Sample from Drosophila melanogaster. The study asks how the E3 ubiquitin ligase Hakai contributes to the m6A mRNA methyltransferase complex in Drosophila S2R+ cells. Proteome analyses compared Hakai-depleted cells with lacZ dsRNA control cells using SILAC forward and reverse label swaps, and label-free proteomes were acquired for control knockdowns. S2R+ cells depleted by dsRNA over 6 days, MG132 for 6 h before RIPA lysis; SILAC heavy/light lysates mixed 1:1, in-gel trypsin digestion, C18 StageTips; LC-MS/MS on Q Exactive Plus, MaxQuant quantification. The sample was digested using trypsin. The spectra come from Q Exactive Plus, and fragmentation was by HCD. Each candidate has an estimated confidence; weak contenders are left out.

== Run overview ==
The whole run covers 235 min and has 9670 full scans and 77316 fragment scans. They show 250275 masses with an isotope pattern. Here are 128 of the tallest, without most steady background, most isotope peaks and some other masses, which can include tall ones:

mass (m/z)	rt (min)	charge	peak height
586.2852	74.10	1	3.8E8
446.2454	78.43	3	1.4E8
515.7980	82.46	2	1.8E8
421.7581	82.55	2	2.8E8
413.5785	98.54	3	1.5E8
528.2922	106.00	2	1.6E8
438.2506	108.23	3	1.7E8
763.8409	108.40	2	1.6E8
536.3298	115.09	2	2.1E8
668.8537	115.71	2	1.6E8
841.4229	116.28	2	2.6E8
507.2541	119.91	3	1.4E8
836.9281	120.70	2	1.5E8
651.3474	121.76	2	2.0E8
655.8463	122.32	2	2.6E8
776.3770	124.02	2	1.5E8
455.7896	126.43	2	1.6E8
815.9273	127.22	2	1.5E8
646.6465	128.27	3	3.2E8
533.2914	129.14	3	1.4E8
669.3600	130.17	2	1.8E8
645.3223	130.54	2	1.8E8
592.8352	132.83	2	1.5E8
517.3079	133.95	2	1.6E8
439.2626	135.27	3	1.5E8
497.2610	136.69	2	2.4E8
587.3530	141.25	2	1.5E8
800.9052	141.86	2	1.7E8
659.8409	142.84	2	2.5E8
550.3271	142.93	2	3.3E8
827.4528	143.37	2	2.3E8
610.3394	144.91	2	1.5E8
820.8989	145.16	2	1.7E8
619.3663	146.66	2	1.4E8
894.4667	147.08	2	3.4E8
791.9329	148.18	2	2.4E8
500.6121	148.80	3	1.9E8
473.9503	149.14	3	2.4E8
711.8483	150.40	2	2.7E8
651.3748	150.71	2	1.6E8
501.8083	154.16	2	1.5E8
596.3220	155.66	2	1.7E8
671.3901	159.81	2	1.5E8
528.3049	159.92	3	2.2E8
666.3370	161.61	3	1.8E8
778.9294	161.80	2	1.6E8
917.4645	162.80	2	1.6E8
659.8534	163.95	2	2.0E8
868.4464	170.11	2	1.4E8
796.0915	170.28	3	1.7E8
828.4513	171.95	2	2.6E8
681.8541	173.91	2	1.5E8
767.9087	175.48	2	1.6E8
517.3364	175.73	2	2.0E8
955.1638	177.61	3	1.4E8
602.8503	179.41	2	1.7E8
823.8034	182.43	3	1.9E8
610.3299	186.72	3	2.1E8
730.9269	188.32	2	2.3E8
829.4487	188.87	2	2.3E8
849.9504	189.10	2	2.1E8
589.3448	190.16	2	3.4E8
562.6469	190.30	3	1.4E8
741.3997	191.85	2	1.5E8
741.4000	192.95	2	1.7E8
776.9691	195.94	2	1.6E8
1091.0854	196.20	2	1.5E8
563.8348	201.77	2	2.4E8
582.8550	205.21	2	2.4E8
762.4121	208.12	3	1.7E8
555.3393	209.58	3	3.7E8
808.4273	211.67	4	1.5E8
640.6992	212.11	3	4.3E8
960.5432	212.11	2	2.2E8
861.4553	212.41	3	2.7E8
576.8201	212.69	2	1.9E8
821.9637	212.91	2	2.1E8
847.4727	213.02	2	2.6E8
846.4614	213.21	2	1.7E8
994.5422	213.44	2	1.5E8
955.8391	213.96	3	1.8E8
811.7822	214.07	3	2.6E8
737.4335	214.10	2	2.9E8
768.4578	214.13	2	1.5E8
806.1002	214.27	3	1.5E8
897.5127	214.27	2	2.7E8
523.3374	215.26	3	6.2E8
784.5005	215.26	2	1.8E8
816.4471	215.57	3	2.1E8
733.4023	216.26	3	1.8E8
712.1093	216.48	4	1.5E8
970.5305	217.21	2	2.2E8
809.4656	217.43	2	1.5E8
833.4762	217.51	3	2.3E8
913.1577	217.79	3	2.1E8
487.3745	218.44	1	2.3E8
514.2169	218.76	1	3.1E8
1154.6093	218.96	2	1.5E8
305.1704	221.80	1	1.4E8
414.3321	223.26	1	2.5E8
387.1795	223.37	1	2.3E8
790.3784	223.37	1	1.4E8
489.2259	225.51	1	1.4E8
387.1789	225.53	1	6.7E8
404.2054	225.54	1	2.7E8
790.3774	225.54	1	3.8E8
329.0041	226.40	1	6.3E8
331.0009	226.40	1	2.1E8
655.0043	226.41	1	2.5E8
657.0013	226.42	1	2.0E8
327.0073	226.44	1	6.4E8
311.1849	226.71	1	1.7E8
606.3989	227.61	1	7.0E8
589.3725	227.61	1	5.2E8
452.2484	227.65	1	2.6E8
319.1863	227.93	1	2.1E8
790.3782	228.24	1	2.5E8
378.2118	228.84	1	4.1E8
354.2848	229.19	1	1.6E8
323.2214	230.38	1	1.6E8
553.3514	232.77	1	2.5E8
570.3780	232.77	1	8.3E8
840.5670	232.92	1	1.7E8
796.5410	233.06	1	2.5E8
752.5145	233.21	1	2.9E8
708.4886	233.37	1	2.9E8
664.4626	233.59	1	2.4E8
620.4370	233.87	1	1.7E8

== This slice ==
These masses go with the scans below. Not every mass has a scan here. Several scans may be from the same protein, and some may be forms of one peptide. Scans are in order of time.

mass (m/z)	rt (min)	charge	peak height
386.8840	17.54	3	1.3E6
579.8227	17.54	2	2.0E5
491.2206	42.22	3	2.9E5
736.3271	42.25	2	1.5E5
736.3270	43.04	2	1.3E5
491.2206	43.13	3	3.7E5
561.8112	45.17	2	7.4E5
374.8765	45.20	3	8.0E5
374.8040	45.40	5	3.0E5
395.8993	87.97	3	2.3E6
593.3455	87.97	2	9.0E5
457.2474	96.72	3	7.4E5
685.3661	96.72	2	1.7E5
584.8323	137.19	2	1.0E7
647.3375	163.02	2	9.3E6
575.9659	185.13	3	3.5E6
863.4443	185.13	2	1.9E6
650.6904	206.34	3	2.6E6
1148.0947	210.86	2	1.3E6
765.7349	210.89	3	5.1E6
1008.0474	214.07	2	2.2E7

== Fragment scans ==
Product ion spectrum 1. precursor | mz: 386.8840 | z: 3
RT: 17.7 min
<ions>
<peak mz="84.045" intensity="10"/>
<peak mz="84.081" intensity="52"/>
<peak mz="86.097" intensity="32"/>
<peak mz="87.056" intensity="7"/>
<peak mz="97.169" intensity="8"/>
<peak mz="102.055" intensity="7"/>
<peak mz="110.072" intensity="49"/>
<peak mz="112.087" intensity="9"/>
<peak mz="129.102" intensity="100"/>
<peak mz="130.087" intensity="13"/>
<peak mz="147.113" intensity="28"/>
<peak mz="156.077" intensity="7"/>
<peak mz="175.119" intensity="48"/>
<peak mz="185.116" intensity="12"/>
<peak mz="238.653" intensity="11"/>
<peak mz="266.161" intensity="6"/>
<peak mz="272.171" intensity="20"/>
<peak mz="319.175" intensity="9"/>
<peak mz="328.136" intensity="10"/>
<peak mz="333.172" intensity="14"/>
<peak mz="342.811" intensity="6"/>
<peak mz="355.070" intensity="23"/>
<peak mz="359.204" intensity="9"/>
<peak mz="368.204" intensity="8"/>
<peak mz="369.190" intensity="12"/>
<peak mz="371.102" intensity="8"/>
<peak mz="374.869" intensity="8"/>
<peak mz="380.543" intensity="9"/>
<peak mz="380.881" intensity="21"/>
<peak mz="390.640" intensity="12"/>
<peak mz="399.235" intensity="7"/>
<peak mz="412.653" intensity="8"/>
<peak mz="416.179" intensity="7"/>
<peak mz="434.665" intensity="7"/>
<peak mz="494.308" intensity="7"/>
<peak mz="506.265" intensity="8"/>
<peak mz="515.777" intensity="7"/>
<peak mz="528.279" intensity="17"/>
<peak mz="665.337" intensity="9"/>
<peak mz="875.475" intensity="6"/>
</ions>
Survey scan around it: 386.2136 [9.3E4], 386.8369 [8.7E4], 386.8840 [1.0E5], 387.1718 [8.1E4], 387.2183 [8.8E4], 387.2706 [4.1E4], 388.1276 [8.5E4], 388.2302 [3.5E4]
Labelled peaks: E-18 immonium (84.045); K-17 immonium (84.081); L/I immonium (86.097); E immonium (102.055); H immonium (110.072); R-17 immonium (112.087); y1-18 (129.102); y1-17 (130.087); y1 (147.113); y2-18 (266.161); b5^2+ (333.172); parent-18^3+ (380.881); b3 (399.235); y4 (494.308); b4 (528.279); b5 (665.337); b7 (875.475)
First choice: RLEEHPLHK, very strong, 99%
Protein: RNA helicase (Mtr4, Q9Y134)

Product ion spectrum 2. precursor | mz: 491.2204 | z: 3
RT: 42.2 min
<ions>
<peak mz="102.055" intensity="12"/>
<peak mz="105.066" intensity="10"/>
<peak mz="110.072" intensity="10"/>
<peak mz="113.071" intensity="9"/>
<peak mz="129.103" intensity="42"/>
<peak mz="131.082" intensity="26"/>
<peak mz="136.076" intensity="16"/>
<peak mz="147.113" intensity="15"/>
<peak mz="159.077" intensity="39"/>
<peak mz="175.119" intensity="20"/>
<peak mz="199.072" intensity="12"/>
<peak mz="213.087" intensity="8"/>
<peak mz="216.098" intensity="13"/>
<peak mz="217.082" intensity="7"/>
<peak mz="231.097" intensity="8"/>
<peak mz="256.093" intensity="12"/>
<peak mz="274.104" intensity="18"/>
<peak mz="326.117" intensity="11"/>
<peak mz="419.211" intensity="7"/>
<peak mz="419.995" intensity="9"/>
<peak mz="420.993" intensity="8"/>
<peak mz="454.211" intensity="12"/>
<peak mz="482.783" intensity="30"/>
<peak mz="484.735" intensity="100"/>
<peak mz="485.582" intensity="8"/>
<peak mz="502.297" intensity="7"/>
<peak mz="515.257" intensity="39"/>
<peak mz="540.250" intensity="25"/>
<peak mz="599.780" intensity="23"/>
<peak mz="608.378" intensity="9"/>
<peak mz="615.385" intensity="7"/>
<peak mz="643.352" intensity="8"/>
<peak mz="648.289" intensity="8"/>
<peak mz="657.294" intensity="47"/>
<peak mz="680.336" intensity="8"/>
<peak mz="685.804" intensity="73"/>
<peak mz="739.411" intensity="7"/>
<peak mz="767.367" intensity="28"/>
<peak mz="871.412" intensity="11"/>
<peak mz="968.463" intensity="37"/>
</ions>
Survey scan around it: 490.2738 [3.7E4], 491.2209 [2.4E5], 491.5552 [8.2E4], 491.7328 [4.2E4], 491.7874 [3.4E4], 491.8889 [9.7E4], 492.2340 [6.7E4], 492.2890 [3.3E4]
Labelled peaks: E immonium (102.055); a2 (131.082); b2 (159.077); y1 (175.119); DT-18 internal (199.072); TE-18 internal (213.087); DT internal (217.082); TE internal (231.097); b3-18 (256.093); b3 (274.104); PC(+125.05) internal (326.117); PC(+125.05)K internal (454.211); y7^2+ (484.735); y4 (515.257); y8-18^2+ (540.250); y9^2+ (599.780); y5 (643.352); y10-18^2+ (648.289); y10^2+ (657.294); y11^2+ (685.804); y6 (871.412); y7 (968.463)
First choice: TGDTEPC(+125.05)KPNER, very strong, 99%
Protein: RNA helicase (Mtr4, Q9Y134)

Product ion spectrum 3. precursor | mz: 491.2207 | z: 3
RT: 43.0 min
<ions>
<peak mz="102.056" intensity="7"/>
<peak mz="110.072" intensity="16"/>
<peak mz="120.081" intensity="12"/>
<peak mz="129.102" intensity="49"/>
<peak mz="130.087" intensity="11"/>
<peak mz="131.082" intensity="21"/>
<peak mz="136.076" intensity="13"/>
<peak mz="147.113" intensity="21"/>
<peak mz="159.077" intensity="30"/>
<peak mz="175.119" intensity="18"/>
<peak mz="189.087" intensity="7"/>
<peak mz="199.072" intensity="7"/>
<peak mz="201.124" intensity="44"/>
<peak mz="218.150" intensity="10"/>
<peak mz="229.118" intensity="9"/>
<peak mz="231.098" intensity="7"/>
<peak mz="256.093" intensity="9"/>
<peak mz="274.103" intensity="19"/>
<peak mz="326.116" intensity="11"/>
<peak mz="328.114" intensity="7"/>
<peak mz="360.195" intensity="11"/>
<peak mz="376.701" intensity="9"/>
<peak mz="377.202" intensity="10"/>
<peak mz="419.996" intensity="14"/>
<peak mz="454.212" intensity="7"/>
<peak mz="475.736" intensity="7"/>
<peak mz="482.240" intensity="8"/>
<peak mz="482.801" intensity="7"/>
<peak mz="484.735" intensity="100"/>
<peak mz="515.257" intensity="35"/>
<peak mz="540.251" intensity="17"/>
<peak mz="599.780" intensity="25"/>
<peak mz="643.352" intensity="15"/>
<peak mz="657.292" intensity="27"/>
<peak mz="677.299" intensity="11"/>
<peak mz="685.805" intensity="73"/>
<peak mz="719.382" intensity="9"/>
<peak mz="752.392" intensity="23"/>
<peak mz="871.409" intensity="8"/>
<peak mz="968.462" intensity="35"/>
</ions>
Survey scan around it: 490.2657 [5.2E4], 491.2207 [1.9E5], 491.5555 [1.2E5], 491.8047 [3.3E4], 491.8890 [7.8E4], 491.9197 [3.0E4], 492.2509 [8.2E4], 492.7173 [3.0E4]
The same precursor as scan 2. Shared peaks include scan 2's y4, y5, y6, y7, y7^2+, y9^2+, y10^2+ and y11^2+.
Labelled peaks: E immonium (102.056); a2 (131.082); b2 (159.077); y1 (175.119); TE internal (231.098); b3-18 (256.093); b3 (274.103); PC(+125.05) internal (326.116); PC(+125.05)K internal (454.212); y7^2+ (484.735); y4 (515.257); y8-18^2+ (540.251); y9^2+ (599.780); y5 (643.352); y10^2+ (657.292); y11^2+ (685.805); y6 (871.409); y7 (968.462)
First choice: TGDTEPC(+125.05)KPNER, very strong, 99%
Protein: RNA helicase (Mtr4, Q9Y134)

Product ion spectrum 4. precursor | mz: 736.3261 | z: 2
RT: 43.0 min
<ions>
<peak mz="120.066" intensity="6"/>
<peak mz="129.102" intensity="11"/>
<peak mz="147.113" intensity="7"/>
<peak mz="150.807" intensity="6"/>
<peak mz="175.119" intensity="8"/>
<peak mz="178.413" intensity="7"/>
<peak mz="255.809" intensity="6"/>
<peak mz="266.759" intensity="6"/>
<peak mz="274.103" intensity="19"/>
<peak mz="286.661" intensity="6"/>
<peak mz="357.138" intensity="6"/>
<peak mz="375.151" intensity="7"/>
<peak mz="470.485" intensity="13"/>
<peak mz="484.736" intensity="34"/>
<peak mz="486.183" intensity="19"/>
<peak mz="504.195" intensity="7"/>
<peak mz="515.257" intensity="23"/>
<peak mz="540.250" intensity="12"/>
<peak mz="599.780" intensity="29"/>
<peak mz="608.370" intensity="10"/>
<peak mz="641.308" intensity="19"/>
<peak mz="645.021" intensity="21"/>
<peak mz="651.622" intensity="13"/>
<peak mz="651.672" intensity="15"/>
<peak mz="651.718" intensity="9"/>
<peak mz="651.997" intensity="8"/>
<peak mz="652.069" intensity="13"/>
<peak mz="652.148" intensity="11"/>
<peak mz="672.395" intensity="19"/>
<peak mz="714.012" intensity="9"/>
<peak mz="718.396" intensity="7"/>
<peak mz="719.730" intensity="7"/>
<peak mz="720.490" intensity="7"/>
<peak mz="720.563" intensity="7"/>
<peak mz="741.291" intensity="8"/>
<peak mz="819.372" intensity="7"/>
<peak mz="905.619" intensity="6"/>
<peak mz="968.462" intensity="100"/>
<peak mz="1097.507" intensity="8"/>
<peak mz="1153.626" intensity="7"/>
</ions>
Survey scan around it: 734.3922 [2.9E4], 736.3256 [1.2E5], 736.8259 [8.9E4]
The same neutral mass as scan 2, at another charge. Recurring here: that scan's b3, y1, y4, y7, y7^2+ and y9^2+.
Labelled peaks: y1 (175.119); b3 (274.103); b4-18 (357.138); b4 (375.151); y7^2+ (484.736); b5-18 (486.183); b5 (504.195); y4 (515.257); y8-18^2+ (540.250); y9^2+ (599.780); y7 (968.462); y8 (1097.507)
First choice: TGDTEPC(+125.05)KPNER, strong, 90%
Protein: RNA helicase (Mtr4, Q9Y134)

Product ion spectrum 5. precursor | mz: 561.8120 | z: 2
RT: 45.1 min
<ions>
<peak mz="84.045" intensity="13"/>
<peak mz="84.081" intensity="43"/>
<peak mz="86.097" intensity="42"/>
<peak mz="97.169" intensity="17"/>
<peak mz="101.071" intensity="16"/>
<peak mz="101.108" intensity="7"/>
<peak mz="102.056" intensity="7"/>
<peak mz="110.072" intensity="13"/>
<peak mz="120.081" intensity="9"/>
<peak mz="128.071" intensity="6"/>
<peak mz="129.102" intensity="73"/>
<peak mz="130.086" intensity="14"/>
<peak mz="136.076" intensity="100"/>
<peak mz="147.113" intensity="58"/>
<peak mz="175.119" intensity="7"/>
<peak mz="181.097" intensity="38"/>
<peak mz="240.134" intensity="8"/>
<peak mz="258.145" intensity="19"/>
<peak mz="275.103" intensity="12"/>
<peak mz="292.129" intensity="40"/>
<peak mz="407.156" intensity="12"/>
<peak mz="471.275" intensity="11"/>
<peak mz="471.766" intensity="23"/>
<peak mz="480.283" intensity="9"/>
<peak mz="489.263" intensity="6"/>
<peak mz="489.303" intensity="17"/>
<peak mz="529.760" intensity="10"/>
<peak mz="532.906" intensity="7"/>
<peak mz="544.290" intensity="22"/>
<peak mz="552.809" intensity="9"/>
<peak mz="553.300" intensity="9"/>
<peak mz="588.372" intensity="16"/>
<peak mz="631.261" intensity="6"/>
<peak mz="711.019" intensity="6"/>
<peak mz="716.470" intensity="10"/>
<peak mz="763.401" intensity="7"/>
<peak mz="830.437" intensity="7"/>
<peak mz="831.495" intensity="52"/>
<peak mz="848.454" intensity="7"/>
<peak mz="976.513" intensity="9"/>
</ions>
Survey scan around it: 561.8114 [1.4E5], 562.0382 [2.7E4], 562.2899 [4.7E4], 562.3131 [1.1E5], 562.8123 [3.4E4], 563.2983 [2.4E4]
Labelled peaks: Q-17 immonium (84.045); K-17 immonium (84.081); L/I immonium (86.097); Q immonium (101.071); K immonium (101.108); y1-18 (129.102); y1-17 (130.086); Y immonium (136.076); y1 (147.113); y2-17 (258.145); b2-17 (275.103); b2 (292.129); b3 (407.156); y8-18^2+ (471.275); y8-17^2+ (471.766); y8^2+ (480.283); y4 (489.303); parent-18^2+ (552.809); parent-17^2+ (553.300); y5 (588.372); y6 (716.470); b7-18 (830.437); y7 (831.495); b7 (848.454); b8 (976.513)
First choice: YQDKVTLQK, very strong, 99%
Protein: RNA helicase (Mtr4, Q9Y134)

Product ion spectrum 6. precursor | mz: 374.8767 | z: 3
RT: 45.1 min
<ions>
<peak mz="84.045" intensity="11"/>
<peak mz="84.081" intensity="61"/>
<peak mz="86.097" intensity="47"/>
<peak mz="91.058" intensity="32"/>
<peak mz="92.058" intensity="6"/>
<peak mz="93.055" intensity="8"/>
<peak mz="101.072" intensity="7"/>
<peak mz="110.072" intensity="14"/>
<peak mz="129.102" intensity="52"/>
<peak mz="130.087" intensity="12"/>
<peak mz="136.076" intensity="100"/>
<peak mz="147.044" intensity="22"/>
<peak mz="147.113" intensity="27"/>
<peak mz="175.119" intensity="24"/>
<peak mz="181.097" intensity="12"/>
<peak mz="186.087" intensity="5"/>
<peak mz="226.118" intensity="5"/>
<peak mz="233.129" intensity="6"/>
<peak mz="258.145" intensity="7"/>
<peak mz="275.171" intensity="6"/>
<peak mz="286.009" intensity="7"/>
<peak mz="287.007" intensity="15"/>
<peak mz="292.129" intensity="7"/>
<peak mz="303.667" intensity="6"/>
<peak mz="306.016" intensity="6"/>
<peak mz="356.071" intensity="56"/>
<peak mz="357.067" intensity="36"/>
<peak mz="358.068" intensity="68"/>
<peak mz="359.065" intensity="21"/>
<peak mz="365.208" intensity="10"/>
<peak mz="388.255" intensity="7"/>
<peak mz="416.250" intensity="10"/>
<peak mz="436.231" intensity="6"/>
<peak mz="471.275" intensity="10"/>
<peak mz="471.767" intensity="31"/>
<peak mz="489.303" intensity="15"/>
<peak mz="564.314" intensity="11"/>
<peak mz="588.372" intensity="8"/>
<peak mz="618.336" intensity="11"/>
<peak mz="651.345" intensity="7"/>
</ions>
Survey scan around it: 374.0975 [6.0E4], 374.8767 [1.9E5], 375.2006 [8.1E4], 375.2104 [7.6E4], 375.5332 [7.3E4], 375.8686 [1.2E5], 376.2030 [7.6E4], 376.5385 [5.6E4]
Same neutral mass as scan 5, in a different charge state and at about the same time. The peaks in common include scan 5's b2, y1, y4 and y5.
Labelled peaks: Q-17 immonium (84.045); K-17 immonium (84.081); L/I immonium (86.097); Q immonium (101.072); y1-18 (129.102); y1-17 (130.087); Y immonium (136.076); y1 (147.113); y2-17 (258.145); y2 (275.171); b2 (292.129); y3 (388.255); y7^2+ (416.250); y8-18^2+ (471.275); y8-17^2+ (471.767); y4 (489.303); y5 (588.372)
First choice: YQDKVTLQK, very strong, 99%
Protein: RNA helicase (Mtr4, Q9Y134)

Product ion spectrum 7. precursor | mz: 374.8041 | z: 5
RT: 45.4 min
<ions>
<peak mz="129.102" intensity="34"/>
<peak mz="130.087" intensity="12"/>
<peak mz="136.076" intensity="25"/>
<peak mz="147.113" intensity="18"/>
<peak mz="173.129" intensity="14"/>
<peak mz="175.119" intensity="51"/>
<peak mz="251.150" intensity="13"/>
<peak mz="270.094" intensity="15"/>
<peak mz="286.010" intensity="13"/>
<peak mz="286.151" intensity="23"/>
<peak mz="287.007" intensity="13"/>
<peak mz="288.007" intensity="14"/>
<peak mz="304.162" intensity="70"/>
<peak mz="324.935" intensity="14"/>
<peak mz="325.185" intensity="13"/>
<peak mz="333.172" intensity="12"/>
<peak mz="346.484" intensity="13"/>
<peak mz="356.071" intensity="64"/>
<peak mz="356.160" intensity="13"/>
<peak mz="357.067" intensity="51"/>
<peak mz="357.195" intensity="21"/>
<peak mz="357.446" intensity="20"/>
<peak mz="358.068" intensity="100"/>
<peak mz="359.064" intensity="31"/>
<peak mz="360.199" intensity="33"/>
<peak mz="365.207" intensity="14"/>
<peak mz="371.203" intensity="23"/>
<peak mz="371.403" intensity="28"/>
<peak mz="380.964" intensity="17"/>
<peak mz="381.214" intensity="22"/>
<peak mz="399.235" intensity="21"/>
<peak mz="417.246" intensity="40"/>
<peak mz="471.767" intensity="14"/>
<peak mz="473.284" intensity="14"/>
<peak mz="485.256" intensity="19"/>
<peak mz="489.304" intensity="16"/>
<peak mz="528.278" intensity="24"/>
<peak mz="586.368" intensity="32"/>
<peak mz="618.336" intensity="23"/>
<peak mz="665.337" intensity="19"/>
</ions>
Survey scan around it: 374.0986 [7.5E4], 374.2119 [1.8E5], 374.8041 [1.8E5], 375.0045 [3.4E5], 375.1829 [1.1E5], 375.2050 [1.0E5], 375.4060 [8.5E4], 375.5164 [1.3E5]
Compared with scan 1, the neutral mass is about 711.35 Da heavier. Shared peaks include that scan's b3, b4, b5 and b5^2+.
Labelled peaks: y1 (175.119); y2-18 (286.151); y2 (304.162); b5^2+ (333.172); parent-18^5+ (371.203); parent-17^5+ (371.403); b3 (399.235); y3 (417.246); b12^3+ (485.256); b4 (528.278); b5 (665.337)
First choice: RLEEHPLHKSPELER, strong, 90%
Protein: RNA helicase (Mtr4, Q9Y134)

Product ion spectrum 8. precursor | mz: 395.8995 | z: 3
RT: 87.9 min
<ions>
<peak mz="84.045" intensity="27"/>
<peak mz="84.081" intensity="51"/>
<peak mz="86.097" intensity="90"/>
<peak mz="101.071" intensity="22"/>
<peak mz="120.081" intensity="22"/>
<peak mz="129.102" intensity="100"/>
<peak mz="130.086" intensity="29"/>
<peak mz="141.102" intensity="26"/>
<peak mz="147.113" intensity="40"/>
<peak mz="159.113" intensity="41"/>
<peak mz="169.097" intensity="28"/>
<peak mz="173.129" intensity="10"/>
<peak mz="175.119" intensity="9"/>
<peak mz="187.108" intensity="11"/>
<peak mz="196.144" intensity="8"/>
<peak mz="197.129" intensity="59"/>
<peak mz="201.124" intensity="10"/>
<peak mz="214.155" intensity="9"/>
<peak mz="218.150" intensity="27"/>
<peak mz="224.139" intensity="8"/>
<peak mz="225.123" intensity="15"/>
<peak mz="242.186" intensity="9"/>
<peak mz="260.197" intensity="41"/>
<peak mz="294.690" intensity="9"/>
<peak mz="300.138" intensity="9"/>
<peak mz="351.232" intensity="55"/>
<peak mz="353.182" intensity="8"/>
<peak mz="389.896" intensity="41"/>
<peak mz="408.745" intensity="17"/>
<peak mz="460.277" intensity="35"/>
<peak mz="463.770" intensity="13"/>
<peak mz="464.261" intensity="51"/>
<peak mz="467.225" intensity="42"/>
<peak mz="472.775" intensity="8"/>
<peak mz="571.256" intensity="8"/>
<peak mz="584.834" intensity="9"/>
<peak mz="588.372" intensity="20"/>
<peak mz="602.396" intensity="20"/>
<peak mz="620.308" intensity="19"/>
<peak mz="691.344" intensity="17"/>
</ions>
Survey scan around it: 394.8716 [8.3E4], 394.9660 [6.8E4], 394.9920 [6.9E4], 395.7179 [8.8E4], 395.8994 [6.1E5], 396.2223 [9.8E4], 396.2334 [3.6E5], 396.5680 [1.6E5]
Labelled peaks: E-18 immonium (84.045); K-17 immonium (84.081); L/I immonium (86.097); a1 (101.071); y1-18 (129.102); y1-17 (130.086); y1 (147.113); a2 (214.155); b2-18 (224.139); b2-17 (225.123); y2-18 (242.186); y2 (260.197); y5^2+ (294.690); y6^2+ (351.232); b3-17 (353.182); parent-18^3+ (389.896); y7^2+ (408.745); y4 (460.277); y8-18^2+ (463.770); y8-17^2+ (464.261); b4-18 (467.225); y8^2+ (472.775); y5 (588.372)
First choice: QLQDLKAELK, very strong, 99%
Protein: RNA helicase (Mtr4, Q9Y134)

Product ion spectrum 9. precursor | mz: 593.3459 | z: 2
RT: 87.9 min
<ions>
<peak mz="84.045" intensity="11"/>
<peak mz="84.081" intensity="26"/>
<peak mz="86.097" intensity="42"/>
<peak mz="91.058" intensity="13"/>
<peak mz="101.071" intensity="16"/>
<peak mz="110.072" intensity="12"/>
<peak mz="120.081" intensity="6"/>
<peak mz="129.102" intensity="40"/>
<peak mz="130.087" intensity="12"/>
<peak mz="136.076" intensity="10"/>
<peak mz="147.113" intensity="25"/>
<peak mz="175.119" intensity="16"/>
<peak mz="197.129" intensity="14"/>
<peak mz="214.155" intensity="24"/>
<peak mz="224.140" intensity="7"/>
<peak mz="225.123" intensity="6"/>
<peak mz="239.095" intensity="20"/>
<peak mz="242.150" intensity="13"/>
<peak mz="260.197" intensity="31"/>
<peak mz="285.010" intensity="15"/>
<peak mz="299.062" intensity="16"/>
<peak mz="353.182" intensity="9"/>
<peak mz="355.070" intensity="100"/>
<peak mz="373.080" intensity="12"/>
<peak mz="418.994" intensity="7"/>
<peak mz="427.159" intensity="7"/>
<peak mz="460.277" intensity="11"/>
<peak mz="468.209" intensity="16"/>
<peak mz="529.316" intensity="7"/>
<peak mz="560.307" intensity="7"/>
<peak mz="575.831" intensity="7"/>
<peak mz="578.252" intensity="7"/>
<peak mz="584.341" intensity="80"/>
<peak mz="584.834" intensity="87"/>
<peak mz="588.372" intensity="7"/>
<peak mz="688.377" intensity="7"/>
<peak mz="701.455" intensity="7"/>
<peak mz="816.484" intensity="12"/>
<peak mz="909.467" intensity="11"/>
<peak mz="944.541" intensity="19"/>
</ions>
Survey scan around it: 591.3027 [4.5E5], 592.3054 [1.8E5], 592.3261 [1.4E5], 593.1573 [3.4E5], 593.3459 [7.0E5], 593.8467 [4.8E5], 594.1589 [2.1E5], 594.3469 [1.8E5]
Same neutral mass as scan 8, at another charge and at about the same time. Shared peaks include scan 8's y1, y2, y4 and y5.
Labelled peaks: E-18 immonium (84.045); K-17 immonium (84.081); L/I immonium (86.097); a1 (101.071); y1-18 (129.102); y1-17 (130.087); y1 (147.113); a2 (214.155); b2-18 (224.140); b2-17 (225.123); b2 (242.150); y2 (260.197); b3-17 (353.182); y4 (460.277); b4-17 (468.209); y9^2+ (529.316); parent-18^2+ (584.341); parent-17^2+ (584.834); y5 (588.372); y6 (701.455); y7 (816.484); b8-17 (909.467); y8 (944.541)
First choice: QLQDLKAELK, very strong, 99%
Protein: RNA helicase (Mtr4, Q9Y134)

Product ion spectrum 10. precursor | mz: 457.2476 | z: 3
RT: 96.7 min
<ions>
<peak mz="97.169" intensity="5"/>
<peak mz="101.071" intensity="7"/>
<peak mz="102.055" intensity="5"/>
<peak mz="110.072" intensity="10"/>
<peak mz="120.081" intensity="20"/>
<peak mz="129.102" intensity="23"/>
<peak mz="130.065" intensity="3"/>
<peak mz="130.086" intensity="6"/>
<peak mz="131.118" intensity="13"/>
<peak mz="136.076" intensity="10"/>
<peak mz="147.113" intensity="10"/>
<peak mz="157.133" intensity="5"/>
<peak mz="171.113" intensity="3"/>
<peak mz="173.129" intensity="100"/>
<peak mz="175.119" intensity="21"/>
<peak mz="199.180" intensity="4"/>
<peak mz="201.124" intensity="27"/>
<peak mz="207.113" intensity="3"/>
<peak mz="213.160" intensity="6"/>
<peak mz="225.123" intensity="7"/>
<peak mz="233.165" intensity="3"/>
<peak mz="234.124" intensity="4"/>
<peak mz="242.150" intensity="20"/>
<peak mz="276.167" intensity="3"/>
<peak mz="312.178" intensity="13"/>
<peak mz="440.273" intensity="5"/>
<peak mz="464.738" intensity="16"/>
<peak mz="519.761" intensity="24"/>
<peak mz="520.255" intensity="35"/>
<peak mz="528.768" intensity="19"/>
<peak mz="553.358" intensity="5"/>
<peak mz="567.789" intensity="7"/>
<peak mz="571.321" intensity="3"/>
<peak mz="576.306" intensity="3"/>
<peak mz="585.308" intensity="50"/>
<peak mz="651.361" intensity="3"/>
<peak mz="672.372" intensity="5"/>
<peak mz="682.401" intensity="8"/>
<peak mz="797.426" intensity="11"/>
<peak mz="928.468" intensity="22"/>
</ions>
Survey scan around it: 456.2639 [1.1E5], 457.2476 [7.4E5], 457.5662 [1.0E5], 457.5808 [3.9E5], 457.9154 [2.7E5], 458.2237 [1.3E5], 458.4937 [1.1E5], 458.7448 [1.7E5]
Labelled peaks: Q immonium (101.071); E immonium (102.055); H immonium (110.072); a2 (173.129); y1 (175.119); b2 (201.124); LQ internal (242.150); y2 (312.178); y3 (440.273); y7^2+ (464.738); y8-18^2+ (519.761); y8-17^2+ (520.255); y8^2+ (528.768); y4 (553.358); y9-18^2+ (576.306); y9^2+ (585.308); y5 (682.401); y6 (797.426); y7 (928.468)
First choice: SLLQMDELKHR, very strong, 99%
Protein: RNA helicase (Mtr4, Q9Y134)

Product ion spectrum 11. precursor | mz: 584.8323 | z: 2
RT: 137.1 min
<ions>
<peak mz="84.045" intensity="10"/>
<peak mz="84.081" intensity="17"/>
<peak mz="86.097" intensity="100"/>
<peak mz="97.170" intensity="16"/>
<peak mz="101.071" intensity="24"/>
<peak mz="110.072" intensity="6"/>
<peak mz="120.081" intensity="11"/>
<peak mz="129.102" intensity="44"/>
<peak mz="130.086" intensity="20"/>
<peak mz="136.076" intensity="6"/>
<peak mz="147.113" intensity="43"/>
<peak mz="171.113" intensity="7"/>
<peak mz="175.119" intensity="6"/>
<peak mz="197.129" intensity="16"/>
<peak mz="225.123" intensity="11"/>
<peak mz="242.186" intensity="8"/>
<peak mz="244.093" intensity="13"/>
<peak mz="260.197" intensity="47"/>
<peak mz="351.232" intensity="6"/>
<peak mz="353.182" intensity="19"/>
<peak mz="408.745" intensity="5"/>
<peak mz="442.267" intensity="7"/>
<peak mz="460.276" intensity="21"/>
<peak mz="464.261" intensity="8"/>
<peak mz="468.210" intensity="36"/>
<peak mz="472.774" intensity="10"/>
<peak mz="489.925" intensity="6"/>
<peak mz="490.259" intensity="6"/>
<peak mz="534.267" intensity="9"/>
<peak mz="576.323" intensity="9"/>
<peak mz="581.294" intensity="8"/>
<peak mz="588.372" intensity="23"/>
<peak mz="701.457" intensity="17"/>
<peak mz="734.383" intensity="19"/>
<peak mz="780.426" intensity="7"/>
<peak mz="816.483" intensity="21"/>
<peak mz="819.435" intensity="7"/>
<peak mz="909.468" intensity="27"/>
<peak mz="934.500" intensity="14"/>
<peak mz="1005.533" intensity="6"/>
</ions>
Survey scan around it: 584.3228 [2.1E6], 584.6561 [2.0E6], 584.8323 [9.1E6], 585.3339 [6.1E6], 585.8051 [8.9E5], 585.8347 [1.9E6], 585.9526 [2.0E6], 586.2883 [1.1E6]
Against scan 8, the neutral mass is about 17.03 Da lighter. Recurring here: that scan's y1, y2, y4, y5, y6^2+, y7^2+ and y8^2+.
Labelled peaks: a1 (84.045); K-17 immonium (84.081); L/I immonium (86.097); Q immonium (101.071); y1-18 (129.102); y1-17 (130.086); y1 (147.113); a2 (197.129); b2 (225.123); y2-18 (242.186); QD internal (244.093); y2 (260.197); y6^2+ (351.232); b3 (353.182); y7^2+ (408.745); y4-18 (442.267); y4 (460.276); y8-17^2+ (464.261); b4 (468.210); y8^2+ (472.774); parent-17^2+ (576.323); b5 (581.294); y5 (588.372); y6 (701.457); b7 (780.426); y7 (816.483); b8 (909.468); b9-17 (1005.533)
First choice: (-17.03)-QLQDLKAELK, very strong, 99%
Protein: RNA helicase (Mtr4, Q9Y134)

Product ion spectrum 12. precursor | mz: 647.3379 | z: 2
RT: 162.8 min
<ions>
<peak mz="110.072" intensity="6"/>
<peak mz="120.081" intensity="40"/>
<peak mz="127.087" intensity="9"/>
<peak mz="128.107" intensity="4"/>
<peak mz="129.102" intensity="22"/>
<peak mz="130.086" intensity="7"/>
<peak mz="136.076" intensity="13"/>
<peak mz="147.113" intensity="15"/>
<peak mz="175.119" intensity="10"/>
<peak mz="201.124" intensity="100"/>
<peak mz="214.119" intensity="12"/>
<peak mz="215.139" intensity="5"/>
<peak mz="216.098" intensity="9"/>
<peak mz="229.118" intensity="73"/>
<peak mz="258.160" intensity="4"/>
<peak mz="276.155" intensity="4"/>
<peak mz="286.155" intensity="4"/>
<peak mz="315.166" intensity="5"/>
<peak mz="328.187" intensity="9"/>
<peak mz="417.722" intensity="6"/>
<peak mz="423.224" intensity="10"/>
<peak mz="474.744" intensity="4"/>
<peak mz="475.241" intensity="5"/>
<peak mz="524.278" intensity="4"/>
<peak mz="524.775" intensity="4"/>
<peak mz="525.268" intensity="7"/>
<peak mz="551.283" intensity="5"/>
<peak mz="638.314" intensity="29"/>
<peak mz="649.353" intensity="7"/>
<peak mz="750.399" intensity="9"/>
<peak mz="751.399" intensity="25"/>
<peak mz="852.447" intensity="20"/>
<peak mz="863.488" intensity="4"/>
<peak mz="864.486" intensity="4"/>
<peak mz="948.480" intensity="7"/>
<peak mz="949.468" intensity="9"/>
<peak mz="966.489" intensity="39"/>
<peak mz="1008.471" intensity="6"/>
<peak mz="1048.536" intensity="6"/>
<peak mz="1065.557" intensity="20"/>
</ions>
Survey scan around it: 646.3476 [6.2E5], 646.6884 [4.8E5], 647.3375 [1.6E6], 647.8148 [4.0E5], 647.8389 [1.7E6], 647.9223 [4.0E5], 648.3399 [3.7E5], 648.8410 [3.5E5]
Labelled peaks: F immonium (120.081); y1-18 (129.102); y1-17 (130.086); y1 (147.113); a2 (201.124); VN internal (214.119); TI internal (215.139); NT internal (216.098); b2 (229.118); y2 (276.155); VNT internal (315.166); b3 (328.187); y7-18^2+ (417.722); y3 (423.224); y8-18^2+ (474.744); y9-18^2+ (524.278); y9-17^2+ (524.775); b5-18 (525.268); y4 (551.283); y5 (638.314); y6 (751.399); y7 (852.447); y8-18 (948.480); y8-17 (949.468); y8 (966.489); y9-17 (1048.536); y9 (1065.557)
First choice: DIVNTISQFEK, very strong, 99%
Protein: RNA helicase (Mtr4, Q9Y134)

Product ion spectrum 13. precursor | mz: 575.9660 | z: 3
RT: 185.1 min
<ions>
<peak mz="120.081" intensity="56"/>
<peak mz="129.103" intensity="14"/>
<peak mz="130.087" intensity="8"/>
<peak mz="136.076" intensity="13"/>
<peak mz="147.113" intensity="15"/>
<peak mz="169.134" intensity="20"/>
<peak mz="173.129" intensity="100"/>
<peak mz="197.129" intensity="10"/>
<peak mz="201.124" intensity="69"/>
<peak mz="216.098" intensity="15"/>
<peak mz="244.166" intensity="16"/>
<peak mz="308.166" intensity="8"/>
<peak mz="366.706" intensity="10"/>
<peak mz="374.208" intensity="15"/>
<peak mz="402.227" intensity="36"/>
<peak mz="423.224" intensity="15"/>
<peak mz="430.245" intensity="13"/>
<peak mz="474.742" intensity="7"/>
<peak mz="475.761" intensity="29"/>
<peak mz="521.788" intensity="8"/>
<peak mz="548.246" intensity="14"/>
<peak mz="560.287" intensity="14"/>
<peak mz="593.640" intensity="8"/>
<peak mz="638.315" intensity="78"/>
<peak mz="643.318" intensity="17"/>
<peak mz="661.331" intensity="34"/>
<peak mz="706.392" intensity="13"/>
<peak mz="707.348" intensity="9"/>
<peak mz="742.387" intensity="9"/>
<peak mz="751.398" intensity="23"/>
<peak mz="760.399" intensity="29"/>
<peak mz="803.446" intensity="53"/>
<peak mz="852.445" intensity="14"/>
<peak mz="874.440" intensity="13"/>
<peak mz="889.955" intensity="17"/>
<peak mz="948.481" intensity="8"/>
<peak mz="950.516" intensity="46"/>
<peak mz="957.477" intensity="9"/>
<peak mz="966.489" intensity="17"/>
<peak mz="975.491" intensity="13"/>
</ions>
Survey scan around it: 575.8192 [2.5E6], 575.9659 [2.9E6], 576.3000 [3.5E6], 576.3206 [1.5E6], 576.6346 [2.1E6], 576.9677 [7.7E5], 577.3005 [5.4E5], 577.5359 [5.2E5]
Compared with scan 12, the neutral mass is about 432.21 Da heavier. Shared peaks include scan 12's y1, y3, y5, y6, y7 and y8. Moved by the same mass: scan 12's b2 to 661.331 (b5 here), b3 to 760.399 (b6 here).
Labelled peaks: F immonium (120.081); y1-18 (129.103); y1-17 (130.087); y1 (147.113); NT internal (216.098); y3 (423.224); y8-18^2+ (474.742); b4 (548.246); y5 (638.315); b5-18 (643.318); b5 (661.331); b6-18 (742.387); y6 (751.398); b6 (760.399); y7 (852.445); b7 (874.440); y8-18 (948.481); b8-18 (957.477); y8 (966.489); b8 (975.491)
First choice: EFRDIVNTISQFEK, very strong, 99%
Protein: RNA helicase (Mtr4, Q9Y134)
Further peaks fit a co-eluting peptide: TVFPYLWPK, charge 2, m/z 575.82; its peaks: b2 (201.124); y2 (244.166); y3 (430.245); y5 (706.392); y6 (803.446); y7 (950.516)

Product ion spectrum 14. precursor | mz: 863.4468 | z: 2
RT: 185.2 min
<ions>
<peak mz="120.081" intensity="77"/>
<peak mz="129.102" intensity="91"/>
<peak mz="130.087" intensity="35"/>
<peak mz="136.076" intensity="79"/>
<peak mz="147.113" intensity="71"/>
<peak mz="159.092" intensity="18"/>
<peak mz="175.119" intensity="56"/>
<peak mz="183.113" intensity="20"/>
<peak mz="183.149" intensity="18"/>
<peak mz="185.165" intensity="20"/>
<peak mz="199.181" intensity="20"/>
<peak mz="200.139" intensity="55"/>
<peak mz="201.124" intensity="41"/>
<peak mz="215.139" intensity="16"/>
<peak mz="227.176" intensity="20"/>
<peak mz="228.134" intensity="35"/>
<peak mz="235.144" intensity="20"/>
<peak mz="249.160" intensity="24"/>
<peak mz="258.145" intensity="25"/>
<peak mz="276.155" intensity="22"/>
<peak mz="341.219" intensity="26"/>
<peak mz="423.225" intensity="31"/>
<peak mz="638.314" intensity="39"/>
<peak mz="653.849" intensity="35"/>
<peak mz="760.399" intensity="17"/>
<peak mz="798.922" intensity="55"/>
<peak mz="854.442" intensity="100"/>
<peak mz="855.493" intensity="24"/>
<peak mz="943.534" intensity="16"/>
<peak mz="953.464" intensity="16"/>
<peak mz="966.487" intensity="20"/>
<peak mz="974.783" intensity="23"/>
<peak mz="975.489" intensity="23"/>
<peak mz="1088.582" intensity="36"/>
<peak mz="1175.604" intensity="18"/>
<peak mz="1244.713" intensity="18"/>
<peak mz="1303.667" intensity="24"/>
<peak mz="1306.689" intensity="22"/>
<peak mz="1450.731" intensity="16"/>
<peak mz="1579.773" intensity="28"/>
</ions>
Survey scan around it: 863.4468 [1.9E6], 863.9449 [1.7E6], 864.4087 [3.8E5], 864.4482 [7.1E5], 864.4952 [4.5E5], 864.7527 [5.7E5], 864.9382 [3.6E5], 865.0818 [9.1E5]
Same neutral mass as scan 13, at another charge and at about the same time. Recurring here: scan 13's b6, b8, y1, y3, y5 and y8.
Labelled peaks: F immonium (120.081); y1-18 (129.102); y1-17 (130.087); y1 (147.113); IS-18 internal (183.113); IS internal (201.124); TI internal (215.139); y2-18 (258.145); y2 (276.155); y3 (423.225); y5 (638.314); b6 (760.399); y13^2+ (798.922); parent-18^2+ (854.442); y8 (966.487); b8 (975.489); b9 (1088.582); b10 (1175.604); b11 (1303.667); b12 (1450.731); b13 (1579.773)
First choice: EFRDIVNTISQFEK, very strong, 98%
Protein: RNA helicase (Mtr4, Q9Y134)

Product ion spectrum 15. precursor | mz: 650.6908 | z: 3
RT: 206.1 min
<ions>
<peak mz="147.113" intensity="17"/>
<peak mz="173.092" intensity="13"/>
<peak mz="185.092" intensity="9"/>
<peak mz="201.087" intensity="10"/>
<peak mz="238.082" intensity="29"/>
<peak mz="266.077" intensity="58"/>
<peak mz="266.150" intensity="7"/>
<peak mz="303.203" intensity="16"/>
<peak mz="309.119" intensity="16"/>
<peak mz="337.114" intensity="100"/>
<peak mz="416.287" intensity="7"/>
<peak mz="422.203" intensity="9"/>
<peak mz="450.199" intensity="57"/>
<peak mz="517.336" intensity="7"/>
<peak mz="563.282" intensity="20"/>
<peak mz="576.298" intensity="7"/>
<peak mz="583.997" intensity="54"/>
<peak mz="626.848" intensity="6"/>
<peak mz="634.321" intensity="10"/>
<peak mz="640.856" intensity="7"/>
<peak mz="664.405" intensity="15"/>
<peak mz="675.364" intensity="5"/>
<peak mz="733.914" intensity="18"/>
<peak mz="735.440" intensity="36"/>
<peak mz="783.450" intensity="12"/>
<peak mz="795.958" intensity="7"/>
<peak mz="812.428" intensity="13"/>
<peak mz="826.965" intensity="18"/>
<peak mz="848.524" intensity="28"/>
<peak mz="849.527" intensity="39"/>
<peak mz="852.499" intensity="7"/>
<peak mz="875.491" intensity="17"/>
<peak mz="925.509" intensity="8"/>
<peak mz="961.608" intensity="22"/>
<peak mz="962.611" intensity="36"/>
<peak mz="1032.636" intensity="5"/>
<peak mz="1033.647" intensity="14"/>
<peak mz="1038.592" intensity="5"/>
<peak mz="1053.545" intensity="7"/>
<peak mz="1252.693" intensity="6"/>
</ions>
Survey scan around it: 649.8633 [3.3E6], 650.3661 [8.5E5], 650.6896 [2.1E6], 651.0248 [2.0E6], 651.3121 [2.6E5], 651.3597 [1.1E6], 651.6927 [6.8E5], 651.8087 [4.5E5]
Labelled peaks: y1 (147.113); a2 (173.092); b2 (201.087); y6 (576.298); y17^3+ (583.997); y12^2+ (626.848); y7 (675.364); y14^2+ (733.914); y15^2+ (783.450); y8 (812.428); y16^2+ (826.965); y17^2+ (875.491); y9 (925.509); y10 (1038.592); y12 (1252.693)
First choice: AEPSVTIDVLLHVSEAAAK, very strong, 99%
Protein: RNA helicase (Mtr4, Q9Y134)

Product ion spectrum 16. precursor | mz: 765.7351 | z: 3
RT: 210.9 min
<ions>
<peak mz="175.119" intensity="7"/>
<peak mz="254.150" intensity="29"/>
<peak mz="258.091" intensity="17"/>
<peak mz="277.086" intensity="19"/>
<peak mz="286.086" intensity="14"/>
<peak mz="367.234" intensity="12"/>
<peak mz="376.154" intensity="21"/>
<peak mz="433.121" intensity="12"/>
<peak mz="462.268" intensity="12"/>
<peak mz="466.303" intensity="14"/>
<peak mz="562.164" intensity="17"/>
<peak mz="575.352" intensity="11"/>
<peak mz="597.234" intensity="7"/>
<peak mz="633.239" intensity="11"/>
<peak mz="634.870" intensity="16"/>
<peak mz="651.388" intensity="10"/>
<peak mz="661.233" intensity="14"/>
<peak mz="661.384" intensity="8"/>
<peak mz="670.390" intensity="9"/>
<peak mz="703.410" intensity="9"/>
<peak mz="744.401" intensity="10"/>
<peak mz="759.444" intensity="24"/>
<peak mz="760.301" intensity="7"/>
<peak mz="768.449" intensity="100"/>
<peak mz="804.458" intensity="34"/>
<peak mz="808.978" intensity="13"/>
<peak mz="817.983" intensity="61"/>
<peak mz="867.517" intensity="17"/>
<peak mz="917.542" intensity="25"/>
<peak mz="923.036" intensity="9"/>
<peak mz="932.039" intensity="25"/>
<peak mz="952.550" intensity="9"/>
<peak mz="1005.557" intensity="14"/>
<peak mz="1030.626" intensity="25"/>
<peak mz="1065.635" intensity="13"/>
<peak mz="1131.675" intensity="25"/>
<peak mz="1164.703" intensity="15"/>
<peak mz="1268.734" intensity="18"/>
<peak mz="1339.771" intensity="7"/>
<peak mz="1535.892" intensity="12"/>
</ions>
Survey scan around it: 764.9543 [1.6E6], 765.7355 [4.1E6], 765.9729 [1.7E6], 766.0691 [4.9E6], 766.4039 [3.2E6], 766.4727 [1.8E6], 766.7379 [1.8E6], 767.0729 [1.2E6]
Labelled peaks: y1 (175.119); a2 (258.091); M(+15.99)E internal (277.086); b2 (286.086); VPVA internal (367.234); M(+15.99)EV internal (376.154); b3 (433.121); y4 (462.268); b4 (562.164); y5 (575.352); b5-64 (597.234); a5 (633.239); y11^2+ (634.870); b5 (661.233); y12-18^2+ (661.384); y12^2+ (670.390); y6 (703.410); parent-64^3+ (744.401); y14-18^2+ (759.444); b6 (760.301); y14^2+ (768.449); y7 (804.458); y15-18^2+ (808.978); y15^2+ (817.983); y16^2+ (867.517); y8 (917.542); y17-18^2+ (923.036); y17^2+ (932.039); y18^2+ (1005.557); y9 (1030.626); y10 (1131.675); y11 (1268.734); y12 (1339.771); y14 (1535.892)
First choice: GC(+125.05)M(+15.99)EVVPVAHTLITQISSIR, very strong, 99%
Protein: RNA helicase (Mtr4, Q9Y134)

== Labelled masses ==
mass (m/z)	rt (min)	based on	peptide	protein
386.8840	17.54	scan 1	RLEEHPLHK	Mtr4
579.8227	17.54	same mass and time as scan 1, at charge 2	RLEEHPLHK	Mtr4
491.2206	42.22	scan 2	TGDTEPC(+125.05)KPNER	Mtr4
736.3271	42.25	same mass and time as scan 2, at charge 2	TGDTEPC(+125.05)KPNER	Mtr4
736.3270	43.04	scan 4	TGDTEPC(+125.05)KPNER	Mtr4
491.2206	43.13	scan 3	TGDTEPC(+125.05)KPNER	Mtr4
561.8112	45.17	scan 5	YQDKVTLQK	Mtr4
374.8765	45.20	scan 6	YQDKVTLQK	Mtr4
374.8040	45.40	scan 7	RLEEHPLHKSPELER	Mtr4
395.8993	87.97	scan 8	QLQDLKAELK	Mtr4
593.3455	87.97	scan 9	QLQDLKAELK	Mtr4
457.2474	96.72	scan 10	SLLQMDELKHR	Mtr4
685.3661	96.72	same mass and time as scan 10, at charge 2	SLLQMDELKHR	Mtr4
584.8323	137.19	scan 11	(-17.03)-QLQDLKAELK	Mtr4
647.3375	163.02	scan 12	DIVNTISQFEK	Mtr4
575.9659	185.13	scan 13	EFRDIVNTISQFEK	Mtr4
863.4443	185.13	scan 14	EFRDIVNTISQFEK	Mtr4
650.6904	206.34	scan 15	AEPSVTIDVLLHVSEAAAK	Mtr4
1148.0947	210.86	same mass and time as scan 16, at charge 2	GC(+125.05)M(+15.99)EVVPVAHTLITQISSIR	Mtr4
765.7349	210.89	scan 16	GC(+125.05)M(+15.99)EVVPVAHTLITQISSIR	Mtr4
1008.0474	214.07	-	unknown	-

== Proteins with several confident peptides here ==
- Scans 1, 2, 3, 4, 5, 6, 7, 8, 9, 10, 11, 12, 13, 14, 15 and 16: 10 peptides of RNA helicase (Mtr4, Q9Y134). These scans cover residues 706-756, 802-830, 835-853 and 857-867 of its 1055 residues.